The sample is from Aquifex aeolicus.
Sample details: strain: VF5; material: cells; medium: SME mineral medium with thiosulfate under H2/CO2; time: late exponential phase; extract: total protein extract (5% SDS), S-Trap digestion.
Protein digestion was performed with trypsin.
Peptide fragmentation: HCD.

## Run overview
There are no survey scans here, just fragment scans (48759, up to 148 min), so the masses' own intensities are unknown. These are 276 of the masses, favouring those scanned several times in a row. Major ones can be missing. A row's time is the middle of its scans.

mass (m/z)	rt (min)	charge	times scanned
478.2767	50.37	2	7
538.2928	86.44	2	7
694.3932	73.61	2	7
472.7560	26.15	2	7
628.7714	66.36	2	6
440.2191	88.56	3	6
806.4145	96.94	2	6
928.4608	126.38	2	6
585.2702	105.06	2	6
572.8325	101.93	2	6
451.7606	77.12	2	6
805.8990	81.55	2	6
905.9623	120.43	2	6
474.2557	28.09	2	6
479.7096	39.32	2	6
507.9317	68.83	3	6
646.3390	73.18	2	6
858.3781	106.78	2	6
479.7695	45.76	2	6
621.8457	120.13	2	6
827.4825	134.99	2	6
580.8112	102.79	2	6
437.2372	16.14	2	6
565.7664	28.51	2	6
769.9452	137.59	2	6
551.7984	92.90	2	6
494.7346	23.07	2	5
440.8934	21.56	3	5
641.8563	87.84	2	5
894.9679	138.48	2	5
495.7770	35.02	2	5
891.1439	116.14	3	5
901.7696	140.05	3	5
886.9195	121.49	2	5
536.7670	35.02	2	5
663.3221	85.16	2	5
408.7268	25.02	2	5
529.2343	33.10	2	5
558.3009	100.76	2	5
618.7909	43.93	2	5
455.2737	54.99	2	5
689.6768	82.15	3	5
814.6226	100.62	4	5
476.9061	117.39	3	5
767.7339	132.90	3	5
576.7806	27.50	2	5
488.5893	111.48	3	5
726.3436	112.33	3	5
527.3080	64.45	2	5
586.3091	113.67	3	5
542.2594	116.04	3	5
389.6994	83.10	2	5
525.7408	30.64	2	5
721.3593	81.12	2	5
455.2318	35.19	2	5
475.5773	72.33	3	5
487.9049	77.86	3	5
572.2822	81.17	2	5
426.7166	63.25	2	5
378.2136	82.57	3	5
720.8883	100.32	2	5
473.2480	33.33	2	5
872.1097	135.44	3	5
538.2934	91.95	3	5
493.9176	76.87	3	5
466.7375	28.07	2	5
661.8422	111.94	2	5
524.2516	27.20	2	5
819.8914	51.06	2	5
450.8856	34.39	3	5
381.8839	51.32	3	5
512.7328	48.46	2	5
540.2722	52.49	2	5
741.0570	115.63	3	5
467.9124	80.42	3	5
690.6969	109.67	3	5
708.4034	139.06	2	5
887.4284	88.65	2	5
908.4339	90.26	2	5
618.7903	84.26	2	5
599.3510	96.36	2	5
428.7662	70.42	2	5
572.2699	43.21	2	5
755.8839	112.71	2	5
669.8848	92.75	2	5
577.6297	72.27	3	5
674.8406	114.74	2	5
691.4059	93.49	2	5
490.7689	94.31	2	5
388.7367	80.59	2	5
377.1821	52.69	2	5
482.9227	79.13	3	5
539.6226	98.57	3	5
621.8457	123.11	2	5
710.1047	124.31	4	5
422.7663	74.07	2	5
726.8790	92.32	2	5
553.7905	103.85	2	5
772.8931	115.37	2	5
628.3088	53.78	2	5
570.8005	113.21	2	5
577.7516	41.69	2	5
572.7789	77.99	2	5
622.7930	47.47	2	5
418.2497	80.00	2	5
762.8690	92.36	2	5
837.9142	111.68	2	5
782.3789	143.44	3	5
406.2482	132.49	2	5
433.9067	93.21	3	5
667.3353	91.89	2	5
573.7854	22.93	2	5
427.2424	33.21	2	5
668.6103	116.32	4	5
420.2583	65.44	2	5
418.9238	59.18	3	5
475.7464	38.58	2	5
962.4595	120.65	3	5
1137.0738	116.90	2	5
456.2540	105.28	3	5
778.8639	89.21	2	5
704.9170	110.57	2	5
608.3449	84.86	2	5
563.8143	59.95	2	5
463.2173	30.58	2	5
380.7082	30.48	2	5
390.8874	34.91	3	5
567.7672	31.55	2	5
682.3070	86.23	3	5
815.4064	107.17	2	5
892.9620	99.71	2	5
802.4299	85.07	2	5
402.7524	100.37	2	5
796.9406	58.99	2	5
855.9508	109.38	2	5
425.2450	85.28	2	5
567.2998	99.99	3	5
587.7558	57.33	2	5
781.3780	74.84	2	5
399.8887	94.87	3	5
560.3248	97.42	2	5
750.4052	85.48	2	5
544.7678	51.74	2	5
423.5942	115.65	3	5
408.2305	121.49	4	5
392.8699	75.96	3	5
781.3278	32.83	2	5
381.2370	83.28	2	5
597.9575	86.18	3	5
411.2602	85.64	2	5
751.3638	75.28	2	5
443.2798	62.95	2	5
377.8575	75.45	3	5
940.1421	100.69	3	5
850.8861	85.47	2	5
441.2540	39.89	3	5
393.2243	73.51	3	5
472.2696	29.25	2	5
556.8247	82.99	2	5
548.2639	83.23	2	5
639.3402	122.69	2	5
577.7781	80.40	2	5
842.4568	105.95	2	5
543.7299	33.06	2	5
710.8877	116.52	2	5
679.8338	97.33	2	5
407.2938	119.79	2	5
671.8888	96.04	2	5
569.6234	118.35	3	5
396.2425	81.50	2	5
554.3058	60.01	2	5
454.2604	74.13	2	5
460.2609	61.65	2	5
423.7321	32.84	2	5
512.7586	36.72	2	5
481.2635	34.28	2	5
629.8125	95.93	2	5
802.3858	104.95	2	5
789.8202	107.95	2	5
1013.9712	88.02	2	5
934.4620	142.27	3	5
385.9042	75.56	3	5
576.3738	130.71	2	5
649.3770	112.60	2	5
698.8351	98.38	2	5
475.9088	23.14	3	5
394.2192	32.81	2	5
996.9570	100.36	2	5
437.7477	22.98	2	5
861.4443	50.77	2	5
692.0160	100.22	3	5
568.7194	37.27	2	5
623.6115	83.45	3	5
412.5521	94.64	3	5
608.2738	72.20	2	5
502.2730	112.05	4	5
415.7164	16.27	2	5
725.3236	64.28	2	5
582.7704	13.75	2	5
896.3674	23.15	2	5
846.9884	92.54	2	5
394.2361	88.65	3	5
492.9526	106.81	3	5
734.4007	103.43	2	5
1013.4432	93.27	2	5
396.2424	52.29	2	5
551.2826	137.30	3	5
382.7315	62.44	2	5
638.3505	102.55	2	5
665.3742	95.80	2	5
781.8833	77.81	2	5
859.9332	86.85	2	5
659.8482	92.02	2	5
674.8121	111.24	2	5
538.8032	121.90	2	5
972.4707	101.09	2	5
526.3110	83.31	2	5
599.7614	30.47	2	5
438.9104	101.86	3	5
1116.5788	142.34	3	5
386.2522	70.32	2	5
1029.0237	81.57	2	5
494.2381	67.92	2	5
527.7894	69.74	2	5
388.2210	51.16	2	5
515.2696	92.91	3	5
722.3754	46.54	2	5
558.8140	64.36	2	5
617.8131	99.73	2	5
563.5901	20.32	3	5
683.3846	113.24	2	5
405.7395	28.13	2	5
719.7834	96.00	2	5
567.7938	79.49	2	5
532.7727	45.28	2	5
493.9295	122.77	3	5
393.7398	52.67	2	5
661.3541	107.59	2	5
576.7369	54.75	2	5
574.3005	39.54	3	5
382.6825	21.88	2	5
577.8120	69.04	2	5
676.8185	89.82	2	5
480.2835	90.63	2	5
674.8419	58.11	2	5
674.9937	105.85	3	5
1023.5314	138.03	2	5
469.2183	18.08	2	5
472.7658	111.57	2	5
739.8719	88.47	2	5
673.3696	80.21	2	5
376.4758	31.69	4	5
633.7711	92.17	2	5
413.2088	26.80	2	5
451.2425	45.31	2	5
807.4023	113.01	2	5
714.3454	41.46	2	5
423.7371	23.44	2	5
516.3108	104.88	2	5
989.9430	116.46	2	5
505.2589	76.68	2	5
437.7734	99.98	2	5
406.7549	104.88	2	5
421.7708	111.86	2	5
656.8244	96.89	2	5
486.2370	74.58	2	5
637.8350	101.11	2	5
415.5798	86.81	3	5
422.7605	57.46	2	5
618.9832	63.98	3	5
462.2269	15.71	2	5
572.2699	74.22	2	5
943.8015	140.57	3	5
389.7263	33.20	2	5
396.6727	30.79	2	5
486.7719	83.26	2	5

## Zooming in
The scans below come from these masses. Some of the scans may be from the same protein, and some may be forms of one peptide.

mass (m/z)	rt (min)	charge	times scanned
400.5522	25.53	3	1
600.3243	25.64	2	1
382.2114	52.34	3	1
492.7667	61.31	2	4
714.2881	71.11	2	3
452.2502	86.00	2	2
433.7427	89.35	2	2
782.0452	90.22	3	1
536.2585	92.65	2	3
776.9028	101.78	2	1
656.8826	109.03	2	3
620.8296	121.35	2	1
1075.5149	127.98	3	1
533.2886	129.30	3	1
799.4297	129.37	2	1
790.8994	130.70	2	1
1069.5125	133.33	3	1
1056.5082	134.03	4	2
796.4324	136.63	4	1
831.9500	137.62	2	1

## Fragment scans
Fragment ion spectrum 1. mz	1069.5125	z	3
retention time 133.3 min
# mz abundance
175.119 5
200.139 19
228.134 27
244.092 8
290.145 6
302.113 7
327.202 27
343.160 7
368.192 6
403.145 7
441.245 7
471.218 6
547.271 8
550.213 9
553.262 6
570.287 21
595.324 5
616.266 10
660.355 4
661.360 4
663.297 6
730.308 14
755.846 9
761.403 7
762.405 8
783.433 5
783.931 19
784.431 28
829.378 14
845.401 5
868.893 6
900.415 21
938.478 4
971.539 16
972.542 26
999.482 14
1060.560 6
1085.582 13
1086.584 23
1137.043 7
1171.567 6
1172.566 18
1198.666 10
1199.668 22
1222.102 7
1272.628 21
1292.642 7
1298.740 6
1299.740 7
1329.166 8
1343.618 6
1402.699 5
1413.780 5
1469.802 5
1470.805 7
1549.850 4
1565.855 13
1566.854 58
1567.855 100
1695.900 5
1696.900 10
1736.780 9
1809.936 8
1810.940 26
Assignment: DTGEFITVATTRPETMLGDTAVAVNPNDDR 99%
Source protein: Valine--tRNA ligase (valS, O67411)
What each peak is:
y1	175.119
y2	290.145
b4	403.145
b5	550.213
y5	616.266
b6	663.297
y6	730.308
y7	829.378
b8-H2O	845.401
y8	900.415
y9	999.482
y21^2+	1137.043
y11	1171.567
y22^2+	1172.566
y23^2+	1222.102
y24^2+	1272.628
b12	1292.642
y25^2+	1329.166
y13	1343.618
y26^2+	1402.699
Looks chimeric with: NLVNEPGNVINPITLAEEAK (2+), giving b2 228.134, b3 327.202, b4 441.245, y5 547.271, b5 570.287, y6 660.355, y7 761.403, y9 971.539, y10 1085.582, y11 1198.666, y15 1565.855

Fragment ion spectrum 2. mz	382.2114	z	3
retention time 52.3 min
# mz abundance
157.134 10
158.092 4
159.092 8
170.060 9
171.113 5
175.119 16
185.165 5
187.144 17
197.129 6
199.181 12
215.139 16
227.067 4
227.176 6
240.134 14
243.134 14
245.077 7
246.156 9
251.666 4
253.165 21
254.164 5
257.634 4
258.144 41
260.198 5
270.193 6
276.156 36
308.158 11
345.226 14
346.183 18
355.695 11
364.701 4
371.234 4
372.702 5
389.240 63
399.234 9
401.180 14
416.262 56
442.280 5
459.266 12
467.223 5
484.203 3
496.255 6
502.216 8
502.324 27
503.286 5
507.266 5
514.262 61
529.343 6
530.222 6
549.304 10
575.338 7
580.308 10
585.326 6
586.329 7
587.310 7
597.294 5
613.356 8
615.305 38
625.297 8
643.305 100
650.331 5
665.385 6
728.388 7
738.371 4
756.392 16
Assignment: LREDELLEK 99%
Source protein: Valine--tRNA ligase (valS, O67411)
What each peak is:
int. LL-CO	199.181
int. EL-CO	215.139
int. ED-H2O	227.067
int. LL	227.176
int. EL	243.134
int. ED	245.077
y4^2+	251.666
b2-NH3	253.165
b4^2+	257.634
y2-H2O	258.144
b2	270.193
y2	276.156
y3	389.240
b3	399.234
int. RED	401.180
b4-H2O	496.255
y4	502.324
y8-H2O^2+	507.266
b4	514.262
int. REDE	530.222
y5-H2O	613.356
b5-H2O	625.297
b5	643.305
y6-H2O	728.388
b6-H2O	738.371
b6	756.392

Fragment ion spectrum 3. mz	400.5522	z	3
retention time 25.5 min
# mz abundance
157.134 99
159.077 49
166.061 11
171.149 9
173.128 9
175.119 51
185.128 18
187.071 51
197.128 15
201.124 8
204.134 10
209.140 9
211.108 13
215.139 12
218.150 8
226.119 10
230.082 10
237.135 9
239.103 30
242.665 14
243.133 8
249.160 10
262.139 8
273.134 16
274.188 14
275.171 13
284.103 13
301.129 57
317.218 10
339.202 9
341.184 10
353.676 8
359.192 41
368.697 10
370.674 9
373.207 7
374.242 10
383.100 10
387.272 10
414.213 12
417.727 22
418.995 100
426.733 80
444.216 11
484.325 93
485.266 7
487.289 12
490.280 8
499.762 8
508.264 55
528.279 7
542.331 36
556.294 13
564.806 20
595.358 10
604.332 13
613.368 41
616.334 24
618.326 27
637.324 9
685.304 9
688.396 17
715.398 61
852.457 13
Assignment: ALYHVEKPDK 99%
Source protein: Valine--tRNA ligase (valS, O67411)
What each peak is:
a2	157.134
b2	185.128
y2	262.139
y3-H2O	341.184
y3	359.192
int. LYH	414.213
y7-H2O^2+	417.727
y7^2+	426.733
y4	487.289
y8^2+	508.264
y9-NH3^2+	556.294
y9^2+	564.806
y5	616.334
y6	715.398
y7	852.457

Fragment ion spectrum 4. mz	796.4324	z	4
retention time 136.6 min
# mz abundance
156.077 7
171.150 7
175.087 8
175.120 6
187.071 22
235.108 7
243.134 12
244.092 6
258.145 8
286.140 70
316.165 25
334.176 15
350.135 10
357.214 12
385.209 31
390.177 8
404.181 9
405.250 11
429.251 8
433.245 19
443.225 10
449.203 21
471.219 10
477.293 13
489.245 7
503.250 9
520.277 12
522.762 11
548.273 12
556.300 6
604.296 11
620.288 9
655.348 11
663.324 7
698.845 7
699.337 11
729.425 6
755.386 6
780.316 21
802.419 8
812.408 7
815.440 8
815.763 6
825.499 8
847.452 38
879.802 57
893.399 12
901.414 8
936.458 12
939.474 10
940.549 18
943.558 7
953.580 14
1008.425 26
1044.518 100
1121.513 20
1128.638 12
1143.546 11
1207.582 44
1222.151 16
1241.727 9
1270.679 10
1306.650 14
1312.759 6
Assignment: FSVVIPPPNVTGSLHMGHALNATLQDVIVR 90%
Source protein: Valine--tRNA ligase (valS, O67411)
What each peak is:
y1	175.120
b2	235.108
int. VTG	258.145
b3-H2O	316.165
b3	334.176
a4	405.250
b4	433.245
y6	729.425
y24^3+	847.452
y25^3+	879.802
y8	943.558
y10	1128.638
y23^2+	1222.151
y11	1241.727
y24^2+	1270.679
y12	1312.759

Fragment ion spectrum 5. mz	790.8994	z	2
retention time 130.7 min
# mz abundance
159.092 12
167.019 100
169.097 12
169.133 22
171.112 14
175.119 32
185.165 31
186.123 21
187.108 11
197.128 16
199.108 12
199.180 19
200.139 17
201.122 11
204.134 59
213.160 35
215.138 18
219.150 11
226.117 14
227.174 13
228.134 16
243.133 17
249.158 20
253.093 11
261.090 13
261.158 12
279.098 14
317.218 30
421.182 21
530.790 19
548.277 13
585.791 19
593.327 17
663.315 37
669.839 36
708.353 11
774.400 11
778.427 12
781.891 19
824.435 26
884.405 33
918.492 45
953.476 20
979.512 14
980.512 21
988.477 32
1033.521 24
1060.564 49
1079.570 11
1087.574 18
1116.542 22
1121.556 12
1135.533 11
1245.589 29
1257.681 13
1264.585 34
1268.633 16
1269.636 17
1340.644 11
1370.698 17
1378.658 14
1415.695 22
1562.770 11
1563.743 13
Assignment: (+27.99)-ITPAHDPLDFEIGK 85%
Source protein: Valine--tRNA ligase (valS, O67411)
What each peak is:
y2-H2O	186.123
y2-NH3	187.108
y2	204.134
a2	215.138
b2	243.133
y3	317.218
int. PAHD	421.182
b5	548.277
y10^2+	585.791
y5	593.327
b6	663.315
y12^2+	669.839
y6	708.353
precursor-H2O^2+	781.891
y8	918.492
b9	988.477
y9	1033.521
b10	1135.533
b11	1264.585

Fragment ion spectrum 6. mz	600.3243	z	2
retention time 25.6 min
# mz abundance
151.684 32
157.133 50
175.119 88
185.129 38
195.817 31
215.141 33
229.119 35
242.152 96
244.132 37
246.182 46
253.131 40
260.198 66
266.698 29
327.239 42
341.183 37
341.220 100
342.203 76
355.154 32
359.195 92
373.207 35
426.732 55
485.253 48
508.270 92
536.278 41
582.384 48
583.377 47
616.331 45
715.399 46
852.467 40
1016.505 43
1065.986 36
Same neutral mass as scan 3, in a different charge state and at about the same time. Shared peaks include that scan's b2, y3, y5, y6, y7, y7^2+ and y8^2+.
Assignment: ALYHVEKPDK 99%
Source protein: Valine--tRNA ligase (valS, O67411)
What each peak is:
a2	157.133
b2	185.129
y2-H2O	244.132
y3-H2O	341.183
y3	359.195
y7^2+	426.732
b4	485.253
y8^2+	508.270
y5	616.331
y6	715.399
y7	852.467

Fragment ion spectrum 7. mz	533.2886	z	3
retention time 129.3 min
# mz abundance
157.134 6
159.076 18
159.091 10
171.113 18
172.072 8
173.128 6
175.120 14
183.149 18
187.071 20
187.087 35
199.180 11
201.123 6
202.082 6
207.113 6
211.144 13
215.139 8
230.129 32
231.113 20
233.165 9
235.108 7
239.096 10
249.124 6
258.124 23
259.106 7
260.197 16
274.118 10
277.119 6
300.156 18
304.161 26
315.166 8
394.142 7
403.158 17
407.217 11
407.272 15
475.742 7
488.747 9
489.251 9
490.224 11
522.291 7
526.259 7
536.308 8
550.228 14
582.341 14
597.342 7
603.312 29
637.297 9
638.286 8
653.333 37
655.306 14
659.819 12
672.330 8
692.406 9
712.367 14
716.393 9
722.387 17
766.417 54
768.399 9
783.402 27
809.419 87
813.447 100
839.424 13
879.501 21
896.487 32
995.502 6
Assignment: GNSVSNLIPIIADER 99%
Source protein: Valine--tRNA ligase (valS, O67411)
What each peak is:
b2	172.072
y1	175.120
b3	259.106
y2	304.161
int. SNL	315.166
y4	490.224
y5	603.312
b7-NH3	655.306
b7	672.330
y6	716.393
y7	813.447
Looks chimeric with: GEILMDFIK (2+), giving b2 187.071, y2 260.197, b3 300.156, y4 522.291, y5 653.333, y6 766.417, y7 879.501

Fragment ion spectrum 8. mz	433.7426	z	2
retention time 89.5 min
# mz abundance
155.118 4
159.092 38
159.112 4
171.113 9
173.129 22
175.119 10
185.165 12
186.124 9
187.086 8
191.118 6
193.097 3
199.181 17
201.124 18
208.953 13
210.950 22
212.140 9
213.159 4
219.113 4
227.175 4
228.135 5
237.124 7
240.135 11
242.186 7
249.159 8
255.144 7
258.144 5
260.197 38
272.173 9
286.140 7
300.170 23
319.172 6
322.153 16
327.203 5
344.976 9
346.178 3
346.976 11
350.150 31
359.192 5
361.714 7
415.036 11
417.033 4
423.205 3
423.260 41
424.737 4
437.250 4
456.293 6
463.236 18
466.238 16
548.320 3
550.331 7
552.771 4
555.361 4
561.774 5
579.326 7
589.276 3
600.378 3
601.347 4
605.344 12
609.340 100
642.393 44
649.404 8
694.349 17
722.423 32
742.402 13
Assignment: GSLWYIK 99%
Source protein: Valine--tRNA ligase (valS, O67411)
What each peak is:
imm. W	159.092
b3-H2O	240.135
y2-H2O	242.186
b3	258.144
y2	260.197
y5^2+	361.714
y3	423.260
precursor-H2O^2+	424.737
int. LWY	463.236
b5-H2O	589.276
y4	609.340
y5	722.423

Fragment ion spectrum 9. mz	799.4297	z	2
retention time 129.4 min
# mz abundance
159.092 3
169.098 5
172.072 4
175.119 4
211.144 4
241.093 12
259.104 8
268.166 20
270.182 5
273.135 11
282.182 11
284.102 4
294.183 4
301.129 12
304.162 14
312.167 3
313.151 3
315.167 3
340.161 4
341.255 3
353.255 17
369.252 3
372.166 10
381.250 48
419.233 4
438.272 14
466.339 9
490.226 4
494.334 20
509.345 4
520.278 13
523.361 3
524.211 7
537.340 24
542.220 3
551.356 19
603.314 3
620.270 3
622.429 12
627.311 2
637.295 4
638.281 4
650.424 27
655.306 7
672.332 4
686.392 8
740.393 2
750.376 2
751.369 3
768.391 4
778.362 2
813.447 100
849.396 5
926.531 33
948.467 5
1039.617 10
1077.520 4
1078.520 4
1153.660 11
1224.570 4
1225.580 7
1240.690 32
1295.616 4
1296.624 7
Same neutral mass as scan 7, in a different charge state and at about the same time. The peaks in common include that scan's b2, b3, b7, y1, y2, y4, y5 and y7.
Assignment: GNSVSNLIPIIADER 99%
Source protein: Valine--tRNA ligase (valS, O67411)
What each peak is:
b2	172.072
y1	175.119
b3-H2O	241.093
b3	259.104
y2	304.162
int. SNL	315.167
b4-H2O	340.161
int. NLIP	438.272
y4	490.226
b6-NH3	542.220
y5	603.314
b7-NH3	655.306
b7	672.332
b8-NH3	768.391
y7	813.447
y8	926.531
y9	1039.617
y10	1153.660
y11	1240.690

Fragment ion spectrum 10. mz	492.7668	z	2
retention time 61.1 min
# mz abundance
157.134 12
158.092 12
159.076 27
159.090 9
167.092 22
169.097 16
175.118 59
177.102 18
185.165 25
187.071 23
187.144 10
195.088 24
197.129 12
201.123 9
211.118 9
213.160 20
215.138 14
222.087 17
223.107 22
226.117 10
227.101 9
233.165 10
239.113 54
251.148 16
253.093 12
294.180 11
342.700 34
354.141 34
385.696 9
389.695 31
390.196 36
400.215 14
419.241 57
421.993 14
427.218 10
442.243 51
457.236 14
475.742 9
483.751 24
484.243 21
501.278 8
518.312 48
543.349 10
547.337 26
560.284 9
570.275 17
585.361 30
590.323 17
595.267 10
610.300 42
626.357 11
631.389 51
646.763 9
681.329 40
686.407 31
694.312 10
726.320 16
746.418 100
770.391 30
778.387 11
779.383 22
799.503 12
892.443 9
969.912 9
Assignment: THDLPFVR 99%
Source protein: Valine--tRNA ligase (valS, O67411)
What each peak is:
y1-NH3	158.092
y1	175.118
a2	211.118
b2	239.113
b3	354.141
y7^2+	442.243
y4-NH3	501.278
y4	518.312
y5	631.389
y6	746.418

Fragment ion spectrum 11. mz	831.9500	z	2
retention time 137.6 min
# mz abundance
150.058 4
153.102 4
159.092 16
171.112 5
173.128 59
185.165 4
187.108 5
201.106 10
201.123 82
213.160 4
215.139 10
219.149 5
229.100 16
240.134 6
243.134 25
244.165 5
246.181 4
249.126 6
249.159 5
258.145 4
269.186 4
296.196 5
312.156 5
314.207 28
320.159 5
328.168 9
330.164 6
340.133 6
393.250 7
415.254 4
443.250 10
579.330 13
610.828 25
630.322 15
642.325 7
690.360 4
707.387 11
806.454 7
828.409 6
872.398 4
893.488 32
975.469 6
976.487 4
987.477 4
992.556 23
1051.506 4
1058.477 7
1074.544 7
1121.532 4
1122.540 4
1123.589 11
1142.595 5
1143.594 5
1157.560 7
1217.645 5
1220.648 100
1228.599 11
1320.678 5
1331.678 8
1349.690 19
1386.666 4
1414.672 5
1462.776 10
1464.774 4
Assignment: TVIEPMVSVQWFVK 99%
Source protein: Valine--tRNA ligase (valS, O67411)
What each peak is:
imm. W	159.092
a2	173.128
int. VI-CO	185.165
int. VS	187.108
int. PM-CO	201.106
b2	201.123
int. VI	213.160
int. IE-CO	215.139
int. PM	229.100
int. IE	243.134
y2	246.181
b3-H2O	296.196
b3	314.207
int. PMV	328.168
y3	393.250
a4	415.254
b4	443.250
y4	579.330
y10^2+	610.828
int. PMVSVQ	642.325
y5-NH3	690.360
y5	707.387
y6	806.454
y7	893.488
y8	992.556
y9	1123.589
y10	1220.648
y11-H2O	1331.678
y11	1349.690
y12	1462.776

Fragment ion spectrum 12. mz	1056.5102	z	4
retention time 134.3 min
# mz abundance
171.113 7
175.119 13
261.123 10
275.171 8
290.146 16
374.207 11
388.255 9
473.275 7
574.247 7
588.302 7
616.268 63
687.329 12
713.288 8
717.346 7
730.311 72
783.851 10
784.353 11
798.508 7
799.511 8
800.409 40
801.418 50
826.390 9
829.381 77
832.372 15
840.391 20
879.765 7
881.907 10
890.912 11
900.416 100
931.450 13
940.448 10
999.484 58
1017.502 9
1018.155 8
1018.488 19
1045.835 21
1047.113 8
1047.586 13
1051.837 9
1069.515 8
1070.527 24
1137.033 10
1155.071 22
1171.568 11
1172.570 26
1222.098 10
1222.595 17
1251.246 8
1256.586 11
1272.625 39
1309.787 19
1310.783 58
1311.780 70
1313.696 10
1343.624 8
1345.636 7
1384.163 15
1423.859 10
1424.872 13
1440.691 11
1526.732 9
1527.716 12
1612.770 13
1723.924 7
Relative to scan 1, the neutral mass is about 1016.50 Da heavier. Recurring here: scan 1's y7, y8, y9, y11, y13, y22^2+, y23^2+ and y24^2+.
Assignment: YPIVDEN(+0.98)GKDTGEFITVATTRPETMLGDTAVAVNPNDDR 95%
Source protein: Valine--tRNA ligase (valS, O67411)
What each peak is:
int. VA	171.113
y1	175.119
b2	261.123
y2	290.146
b3	374.207
b4	473.275
b5	588.302
y5	616.268
y6-NH3	713.288
b6	717.346
y6	730.311
b14^2+	783.851
b14^2+ 13C	784.353
y7	829.381
b7	832.372
b15^2+	840.391
b16-H2O^2+	881.907
b16^2+	890.912
y8	900.416
b17-H2O^2+	931.450
b17^2+	940.448
y9	999.484
b28^3+	1018.155
b28^3+ 13C	1018.488
b29^3+	1051.837
y30^3+	1069.515
y10	1070.527
b21^2+	1155.071
y11	1171.568
y22^2+	1172.570
y23^2+	1222.098
y23^2+ 13C	1222.595
y24^2+	1272.625
y13	1343.624
b25^2+	1384.163
b26^2+	1440.691
b28^2+	1526.732
b30^2+	1612.770

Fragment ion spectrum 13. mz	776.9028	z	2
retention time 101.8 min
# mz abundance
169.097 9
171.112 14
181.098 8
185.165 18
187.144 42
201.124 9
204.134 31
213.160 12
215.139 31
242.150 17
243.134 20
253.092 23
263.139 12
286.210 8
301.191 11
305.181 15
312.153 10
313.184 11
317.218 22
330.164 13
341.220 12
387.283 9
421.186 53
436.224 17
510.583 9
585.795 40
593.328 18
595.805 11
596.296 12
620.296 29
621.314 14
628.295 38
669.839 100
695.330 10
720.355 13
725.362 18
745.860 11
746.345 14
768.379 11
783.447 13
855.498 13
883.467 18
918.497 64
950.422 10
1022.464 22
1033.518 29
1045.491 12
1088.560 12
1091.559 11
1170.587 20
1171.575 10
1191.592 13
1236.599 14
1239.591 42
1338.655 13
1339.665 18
Against scan 5, this peptide measures about 27.99 Da lighter. Recurring here: that scan's y2, y3, y5, y8, y9, y10^2+ and y12^2+. Shifted by that mass: scan 5's b2 to 215.139, b11 to 1236.599.
Assignment: ITPAHDPLDFEIGK 99%
Source protein: Valine--tRNA ligase (valS, O67411)
What each peak is:
int. PA	169.097
int. IG	171.112
a2	187.144
y2	204.134
b2	215.139
int. EI	243.134
int. HD	253.092
y3	317.218
int. PAHD	421.186
y10^2+	585.795
y5	593.328
y11^2+	621.314
y12^2+	669.839
y13^2+	720.355
precursor-NH3^2+	768.379
y8	918.497
y9	1033.518
y10	1170.587
b11	1236.599
y12	1338.655
y12 13C	1339.665

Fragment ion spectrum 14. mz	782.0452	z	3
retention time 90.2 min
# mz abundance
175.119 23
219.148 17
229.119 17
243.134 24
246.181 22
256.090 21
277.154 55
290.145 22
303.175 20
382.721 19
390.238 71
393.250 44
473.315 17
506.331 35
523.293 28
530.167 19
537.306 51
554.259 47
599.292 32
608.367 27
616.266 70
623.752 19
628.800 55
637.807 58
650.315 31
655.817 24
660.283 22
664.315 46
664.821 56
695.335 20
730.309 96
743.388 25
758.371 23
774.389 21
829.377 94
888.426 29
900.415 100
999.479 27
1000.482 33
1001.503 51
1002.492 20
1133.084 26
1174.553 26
Relative to scan 1, the neutral mass is about 862.40 Da lighter. Shared peaks include scan 1's y1, y2, y5, y6, y7, y8 and y9.
Assignment: ATTRPETMLGDTAVAVNPNDDR 90%
Source protein: Valine--tRNA ligase (valS, O67411)
What each peak is:
y1	175.119
y2	290.145
y5	616.266
b12-H2O^2+	628.800
b12^2+	637.807
b13-H2O^2+	664.315
b13-H2O^2+ 13C	664.821
y6	730.309
b15^2+	758.371
y7	829.377
b8	888.426
y8	900.415
y9	999.479
y9 13C	1000.482
b9	1001.503

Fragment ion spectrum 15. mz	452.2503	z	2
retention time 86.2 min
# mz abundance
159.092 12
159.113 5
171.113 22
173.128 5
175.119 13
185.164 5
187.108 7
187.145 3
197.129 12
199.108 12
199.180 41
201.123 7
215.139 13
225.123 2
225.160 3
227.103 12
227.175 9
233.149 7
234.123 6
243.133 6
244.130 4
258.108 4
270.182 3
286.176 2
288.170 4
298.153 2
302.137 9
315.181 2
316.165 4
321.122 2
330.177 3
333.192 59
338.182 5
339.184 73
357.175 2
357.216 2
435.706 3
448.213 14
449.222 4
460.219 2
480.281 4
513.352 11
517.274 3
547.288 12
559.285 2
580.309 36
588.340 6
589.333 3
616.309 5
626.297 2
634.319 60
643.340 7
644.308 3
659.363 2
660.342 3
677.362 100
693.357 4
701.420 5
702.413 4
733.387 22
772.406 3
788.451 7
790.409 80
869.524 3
Assignment: LGVSVDWK 99%
Source protein: Valine--tRNA ligase (valS, O67411)
What each peak is:
imm. W	159.092
b2	171.113
int. GVS	244.130
b3	270.182
int. VSV	286.176
int. SVD	302.137
y2-H2O	315.181
y2-NH3	316.165
y2	333.192
b4	357.216
y4	547.288
y5-H2O	616.309
y5	634.319
y6	733.387
y7-H2O	772.406
y7	790.409

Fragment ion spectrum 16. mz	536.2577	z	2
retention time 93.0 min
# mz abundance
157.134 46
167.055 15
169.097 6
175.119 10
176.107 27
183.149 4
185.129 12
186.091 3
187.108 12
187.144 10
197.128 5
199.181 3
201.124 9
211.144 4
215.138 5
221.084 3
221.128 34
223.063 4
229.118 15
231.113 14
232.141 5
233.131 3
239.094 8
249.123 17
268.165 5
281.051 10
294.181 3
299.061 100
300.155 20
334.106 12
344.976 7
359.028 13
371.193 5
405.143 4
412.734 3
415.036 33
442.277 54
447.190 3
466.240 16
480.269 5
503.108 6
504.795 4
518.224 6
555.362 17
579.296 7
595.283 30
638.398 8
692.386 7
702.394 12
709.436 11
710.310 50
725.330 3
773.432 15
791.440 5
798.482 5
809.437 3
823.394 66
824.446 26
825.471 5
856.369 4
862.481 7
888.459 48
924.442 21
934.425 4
Assignment: FTLDEGFSR 99%
Source protein: Valine--tRNA ligase (valS, O67411)
What each peak is:
y1	175.119
a2	221.128
b2-H2O	231.113
b2	249.123
y4	466.240
y5	595.283
y6	710.310
y7	823.394
y8	924.442
Looks chimeric with: AIDAM(+15.99)IPIGR (2+), giving b2 185.129, y2 232.141, b3 300.155, b4 371.193, y4 442.277, b5 518.224, y5 555.362, y6 702.394, y7 773.432, y8 888.459

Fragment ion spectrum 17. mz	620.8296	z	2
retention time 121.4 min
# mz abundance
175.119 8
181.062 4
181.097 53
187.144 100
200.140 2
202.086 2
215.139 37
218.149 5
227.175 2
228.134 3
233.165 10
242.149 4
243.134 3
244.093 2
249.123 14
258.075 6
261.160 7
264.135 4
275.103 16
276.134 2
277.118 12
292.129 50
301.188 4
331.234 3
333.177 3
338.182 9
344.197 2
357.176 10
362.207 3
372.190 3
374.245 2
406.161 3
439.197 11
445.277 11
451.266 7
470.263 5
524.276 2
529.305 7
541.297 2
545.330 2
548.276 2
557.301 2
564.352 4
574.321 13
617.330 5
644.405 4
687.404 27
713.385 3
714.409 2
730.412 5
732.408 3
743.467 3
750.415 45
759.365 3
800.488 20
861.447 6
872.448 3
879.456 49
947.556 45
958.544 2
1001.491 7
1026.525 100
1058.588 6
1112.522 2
Assignment: TLFEEGLIYR 99%
Source protein: Valine--tRNA ligase (valS, O67411)
What each peak is:
y1	175.119
a2	187.144
b2	215.139
int. LI	227.175
int. LF-CO	233.165
int. FE-CO	249.123
int. LF	261.160
int. FE	277.118
y2	338.182
b3-H2O	344.197
b3	362.207
int. FEE	406.161
y3	451.266
y4	564.352
y6-H2O	732.408
y6	750.415
y7-H2O	861.447
y7	879.456
y8	1026.525
Looks chimeric with: YQFIIENLAK (2+), giving y2 218.149, b2 292.129, y3 331.234, b3 439.197, y4 445.277, y5 574.321, y6 687.404, y7 800.488, y8 947.556

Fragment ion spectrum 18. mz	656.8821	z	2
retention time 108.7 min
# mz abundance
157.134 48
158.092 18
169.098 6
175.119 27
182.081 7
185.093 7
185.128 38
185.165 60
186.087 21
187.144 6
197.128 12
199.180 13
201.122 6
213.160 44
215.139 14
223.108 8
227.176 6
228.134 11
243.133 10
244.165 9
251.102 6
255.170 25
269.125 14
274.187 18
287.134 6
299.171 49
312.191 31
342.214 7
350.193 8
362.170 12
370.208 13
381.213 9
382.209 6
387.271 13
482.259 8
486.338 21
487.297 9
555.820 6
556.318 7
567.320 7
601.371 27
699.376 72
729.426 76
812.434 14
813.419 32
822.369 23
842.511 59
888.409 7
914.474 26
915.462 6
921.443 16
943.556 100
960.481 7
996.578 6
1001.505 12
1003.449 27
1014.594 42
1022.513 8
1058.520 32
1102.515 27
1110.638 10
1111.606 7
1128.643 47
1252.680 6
Against scan 4, the neutral mass is about 1869.95 Da lighter. Recurring here: scan 4's y1, y6, y8 and y10.
Assignment: ALNATLQDVIVR 99%
Source protein: Valine--tRNA ligase (valS, O67411)
What each peak is:
a2	157.134
y1-NH3	158.092
y1	175.119
b2	185.128
int. VI-CO	185.165
int. NA	186.087
int. TL-CO	187.144
int. TL-H2O	197.128
int. VI	213.160
int. TL	215.139
int. LN	228.134
int. NAT-H2O	269.125
y2	274.187
int. NAT	287.134
b3	299.171
a4	342.214
b4	370.208
y3	387.271
y4	486.338
y10-H2O^2+	555.820
y10-H2O^2+ 13C	556.318
y5	601.371
y6	729.426
y7	842.511
y8	943.556
y9-H2O	996.578
y9	1014.594
y10-NH3	1111.606
y10	1128.643

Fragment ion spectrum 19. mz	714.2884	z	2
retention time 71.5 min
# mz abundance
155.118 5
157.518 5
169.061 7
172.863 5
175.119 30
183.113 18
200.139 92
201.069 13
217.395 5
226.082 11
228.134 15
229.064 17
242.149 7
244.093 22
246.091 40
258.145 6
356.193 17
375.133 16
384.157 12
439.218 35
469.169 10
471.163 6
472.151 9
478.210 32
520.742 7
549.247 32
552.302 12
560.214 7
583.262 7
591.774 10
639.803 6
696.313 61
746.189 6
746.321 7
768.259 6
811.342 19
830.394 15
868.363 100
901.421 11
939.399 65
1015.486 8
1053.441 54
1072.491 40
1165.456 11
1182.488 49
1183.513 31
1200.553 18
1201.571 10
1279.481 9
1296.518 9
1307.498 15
Assignment: MNENAGDFAGMDR 99%
Source protein: Valine--tRNA ligase (valS, O67411)
What each peak is:
y1	175.119
int. NE-H2O	226.082
b2-NH3	229.064
int. NE	244.093
b2	246.091
b3	375.133
b4-H2O	471.163
b4-NH3	472.151
y4	478.210
y5	549.247
b5	560.214
y6	696.313
y7	811.342
y8	868.363
y9	939.399
y10	1053.441
y11-NH3	1165.456
y11	1182.488
y12	1296.518
Looks chimeric with: NLQGNADYIYEK (2+), giving b2 228.134, b3 356.193, y3 439.218, y4 552.302, y6 830.394, y9 1072.491, y10 1200.553

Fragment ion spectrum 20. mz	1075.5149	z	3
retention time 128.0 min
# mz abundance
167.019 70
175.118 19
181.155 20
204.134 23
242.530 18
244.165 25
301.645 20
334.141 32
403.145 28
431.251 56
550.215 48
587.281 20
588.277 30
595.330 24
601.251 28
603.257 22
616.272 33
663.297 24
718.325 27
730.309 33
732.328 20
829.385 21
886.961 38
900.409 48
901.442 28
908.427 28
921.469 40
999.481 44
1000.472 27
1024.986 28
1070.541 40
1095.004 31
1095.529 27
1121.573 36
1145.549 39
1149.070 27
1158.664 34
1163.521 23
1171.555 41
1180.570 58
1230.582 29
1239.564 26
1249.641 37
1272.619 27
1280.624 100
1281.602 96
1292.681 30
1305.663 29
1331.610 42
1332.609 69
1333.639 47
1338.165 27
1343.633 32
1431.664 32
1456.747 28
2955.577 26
Assignment: DTGEFITVATTRPETM(+15.99)LGDTAVAVNPNDDR picked at isotope +2 90%
Source protein: Valine--tRNA ligase (valS, O67411)
What each peak is:
y1	175.118
int. GEF	334.141
b4	403.145
b5	550.215
y5	616.272
b6	663.297
y6	730.309
y7	829.385
y8	900.409
y17-H2O^2+	908.427
y9	999.481
y10	1070.541
y11	1171.555
y22^2+	1180.570
y24^2+	1280.624
y13	1343.633

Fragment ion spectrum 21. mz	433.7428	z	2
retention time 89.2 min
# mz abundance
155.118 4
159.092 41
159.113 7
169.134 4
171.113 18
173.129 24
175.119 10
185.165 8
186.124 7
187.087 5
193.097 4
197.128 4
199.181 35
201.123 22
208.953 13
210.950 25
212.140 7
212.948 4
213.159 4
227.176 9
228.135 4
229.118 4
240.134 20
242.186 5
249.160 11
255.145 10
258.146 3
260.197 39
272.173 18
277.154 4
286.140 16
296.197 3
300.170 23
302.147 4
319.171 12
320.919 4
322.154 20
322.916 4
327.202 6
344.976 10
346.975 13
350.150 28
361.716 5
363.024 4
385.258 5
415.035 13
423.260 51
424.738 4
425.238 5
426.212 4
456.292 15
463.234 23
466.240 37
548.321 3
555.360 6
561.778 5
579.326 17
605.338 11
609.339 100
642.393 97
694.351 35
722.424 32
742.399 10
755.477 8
The same precursor as scan 8 and at about the same time. Recurring here: that scan's b3, y2, y3, y4, y5 and y5^2+.
Assignment: GSLWYIK 95%
Source protein: Valine--tRNA ligase (valS, O67411)
What each peak is:
imm. W	159.092
b3-H2O	240.134
y2-H2O	242.186
b3	258.146
y2	260.197
y5^2+	361.716
y3	423.260
precursor-H2O^2+	424.738
precursor-H2O^2+ 13C	425.238
b4-H2O	426.212
int. LWY	463.234
y4	609.339
y5	722.424

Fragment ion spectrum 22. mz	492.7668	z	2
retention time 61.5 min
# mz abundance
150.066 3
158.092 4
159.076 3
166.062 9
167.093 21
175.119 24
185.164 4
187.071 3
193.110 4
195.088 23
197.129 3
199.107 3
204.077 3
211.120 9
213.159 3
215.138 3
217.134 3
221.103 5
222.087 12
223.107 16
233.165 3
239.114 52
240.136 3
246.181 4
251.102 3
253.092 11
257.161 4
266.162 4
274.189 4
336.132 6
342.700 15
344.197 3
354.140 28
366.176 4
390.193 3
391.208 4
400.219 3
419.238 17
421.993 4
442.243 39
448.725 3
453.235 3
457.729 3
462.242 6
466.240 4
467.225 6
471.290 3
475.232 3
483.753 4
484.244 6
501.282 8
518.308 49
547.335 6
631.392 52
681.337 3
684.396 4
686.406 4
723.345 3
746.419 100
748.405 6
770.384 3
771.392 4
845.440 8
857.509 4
Same precursor as scan 10 and at about the same time. Shared peaks include that scan's b2, b3, y1, y4, y5, y6 and y7^2+.
Assignment: THDLPFVR 99%
Source protein: Valine--tRNA ligase (valS, O67411)
What each peak is:
y1-NH3	158.092
y1	175.119
a2	211.120
b2-H2O	221.103
b2	239.114
int. HD	253.092
y2-NH3	257.161
y2	274.189
b3-H2O	336.132
int. PFV	344.197
b3	354.140
int. HDL	366.176
y7^2+	442.243
b4	467.225
y4-NH3	501.282
y4	518.308
y5	631.392
y6	746.419

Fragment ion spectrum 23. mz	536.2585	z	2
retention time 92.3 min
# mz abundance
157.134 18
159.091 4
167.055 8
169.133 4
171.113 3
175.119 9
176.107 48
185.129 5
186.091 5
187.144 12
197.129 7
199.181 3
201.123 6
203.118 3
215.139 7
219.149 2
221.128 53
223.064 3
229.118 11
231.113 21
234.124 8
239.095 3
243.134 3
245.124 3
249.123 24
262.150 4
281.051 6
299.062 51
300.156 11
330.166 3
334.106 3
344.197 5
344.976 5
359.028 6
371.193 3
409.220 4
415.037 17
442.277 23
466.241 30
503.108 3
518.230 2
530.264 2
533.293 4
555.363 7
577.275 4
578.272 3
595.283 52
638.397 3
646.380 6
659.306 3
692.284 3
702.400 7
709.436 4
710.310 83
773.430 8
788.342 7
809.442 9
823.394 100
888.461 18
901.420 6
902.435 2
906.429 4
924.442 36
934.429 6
Same precursor as scan 16. Recurring here: that scan's b2, y1, y4, y5, y6, y7 and y8.
Assignment: FTLDEGFSR 99%
Source protein: Valine--tRNA ligase (valS, O67411)
What each peak is:
y1	175.119
int. TL-CO	187.144
int. TL-H2O	197.129
int. LD-CO	201.123
int. TL	215.139
a2	221.128
int. LD	229.118
b2-H2O	231.113
y2-NH3	245.124
b2	249.123
y2	262.150
int. TLD	330.166
b3-H2O	344.197
y3	409.220
y4	466.241
y5-H2O	577.275
y5	595.283
y6	710.310
y7	823.394
y8-H2O	906.429
y8	924.442
Looks chimeric with: AIDAM(+15.99)IPIGR (2+), giving b2 185.129, b3 300.156, b4 371.193, y4 442.277, b5 518.230, y5 555.363, y6 702.400, y7 773.430, y8 888.461

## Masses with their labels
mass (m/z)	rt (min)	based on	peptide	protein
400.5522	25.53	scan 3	ALYHVEKPDK	valS
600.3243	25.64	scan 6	ALYHVEKPDK	valS
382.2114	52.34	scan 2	LREDELLEK	valS
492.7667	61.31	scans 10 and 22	THDLPFVR	valS
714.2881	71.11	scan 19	MNENAGDFAGMDR	valS
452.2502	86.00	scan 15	LGVSVDWK	valS
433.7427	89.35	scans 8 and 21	GSLWYIK	valS
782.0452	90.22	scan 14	ATTRPETMLGDTAVAVNPNDDR	valS
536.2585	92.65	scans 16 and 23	FTLDEGFSR	valS
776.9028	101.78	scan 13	ITPAHDPLDFEIGK	valS
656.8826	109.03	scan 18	ALNATLQDVIVR	valS
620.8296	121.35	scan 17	TLFEEGLIYR	valS
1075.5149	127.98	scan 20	DTGEFITVATTRPETM(+15.99)LGDTAVAVNPNDDR picked at isotope +2	valS
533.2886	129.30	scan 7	GNSVSNLIPIIADER	valS
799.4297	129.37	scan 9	GNSVSNLIPIIADER	valS
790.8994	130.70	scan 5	(+27.99)-ITPAHDPLDFEIGK	valS
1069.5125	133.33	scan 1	DTGEFITVATTRPETMLGDTAVAVNPNDDR	valS
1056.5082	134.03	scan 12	YPIVDEN(+0.98)GKDTGEFITVATTRPETMLGDTAVAVNPNDDR	valS
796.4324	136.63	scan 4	FSVVIPPPNVTGSLHMGHALNATLQDVIVR	valS
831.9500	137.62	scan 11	TVIEPMVSVQWFVK	valS

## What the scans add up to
- Scans 1, 2, 3, 4, 5, 6, 7, 8, 9, 10, 11, 12, 13, 14, 15, 16, 17, 18, 19, 20, 21, 22 and 23: 16 peptides of Valine--tRNA ligase (valS, O67411). These scans cover residues 23-32, 36-65, 132-139, 143-151, 159-168, 195-240, 263-277, 289-310, 318-330, 341-349 and 365-378 of its 1165 residues.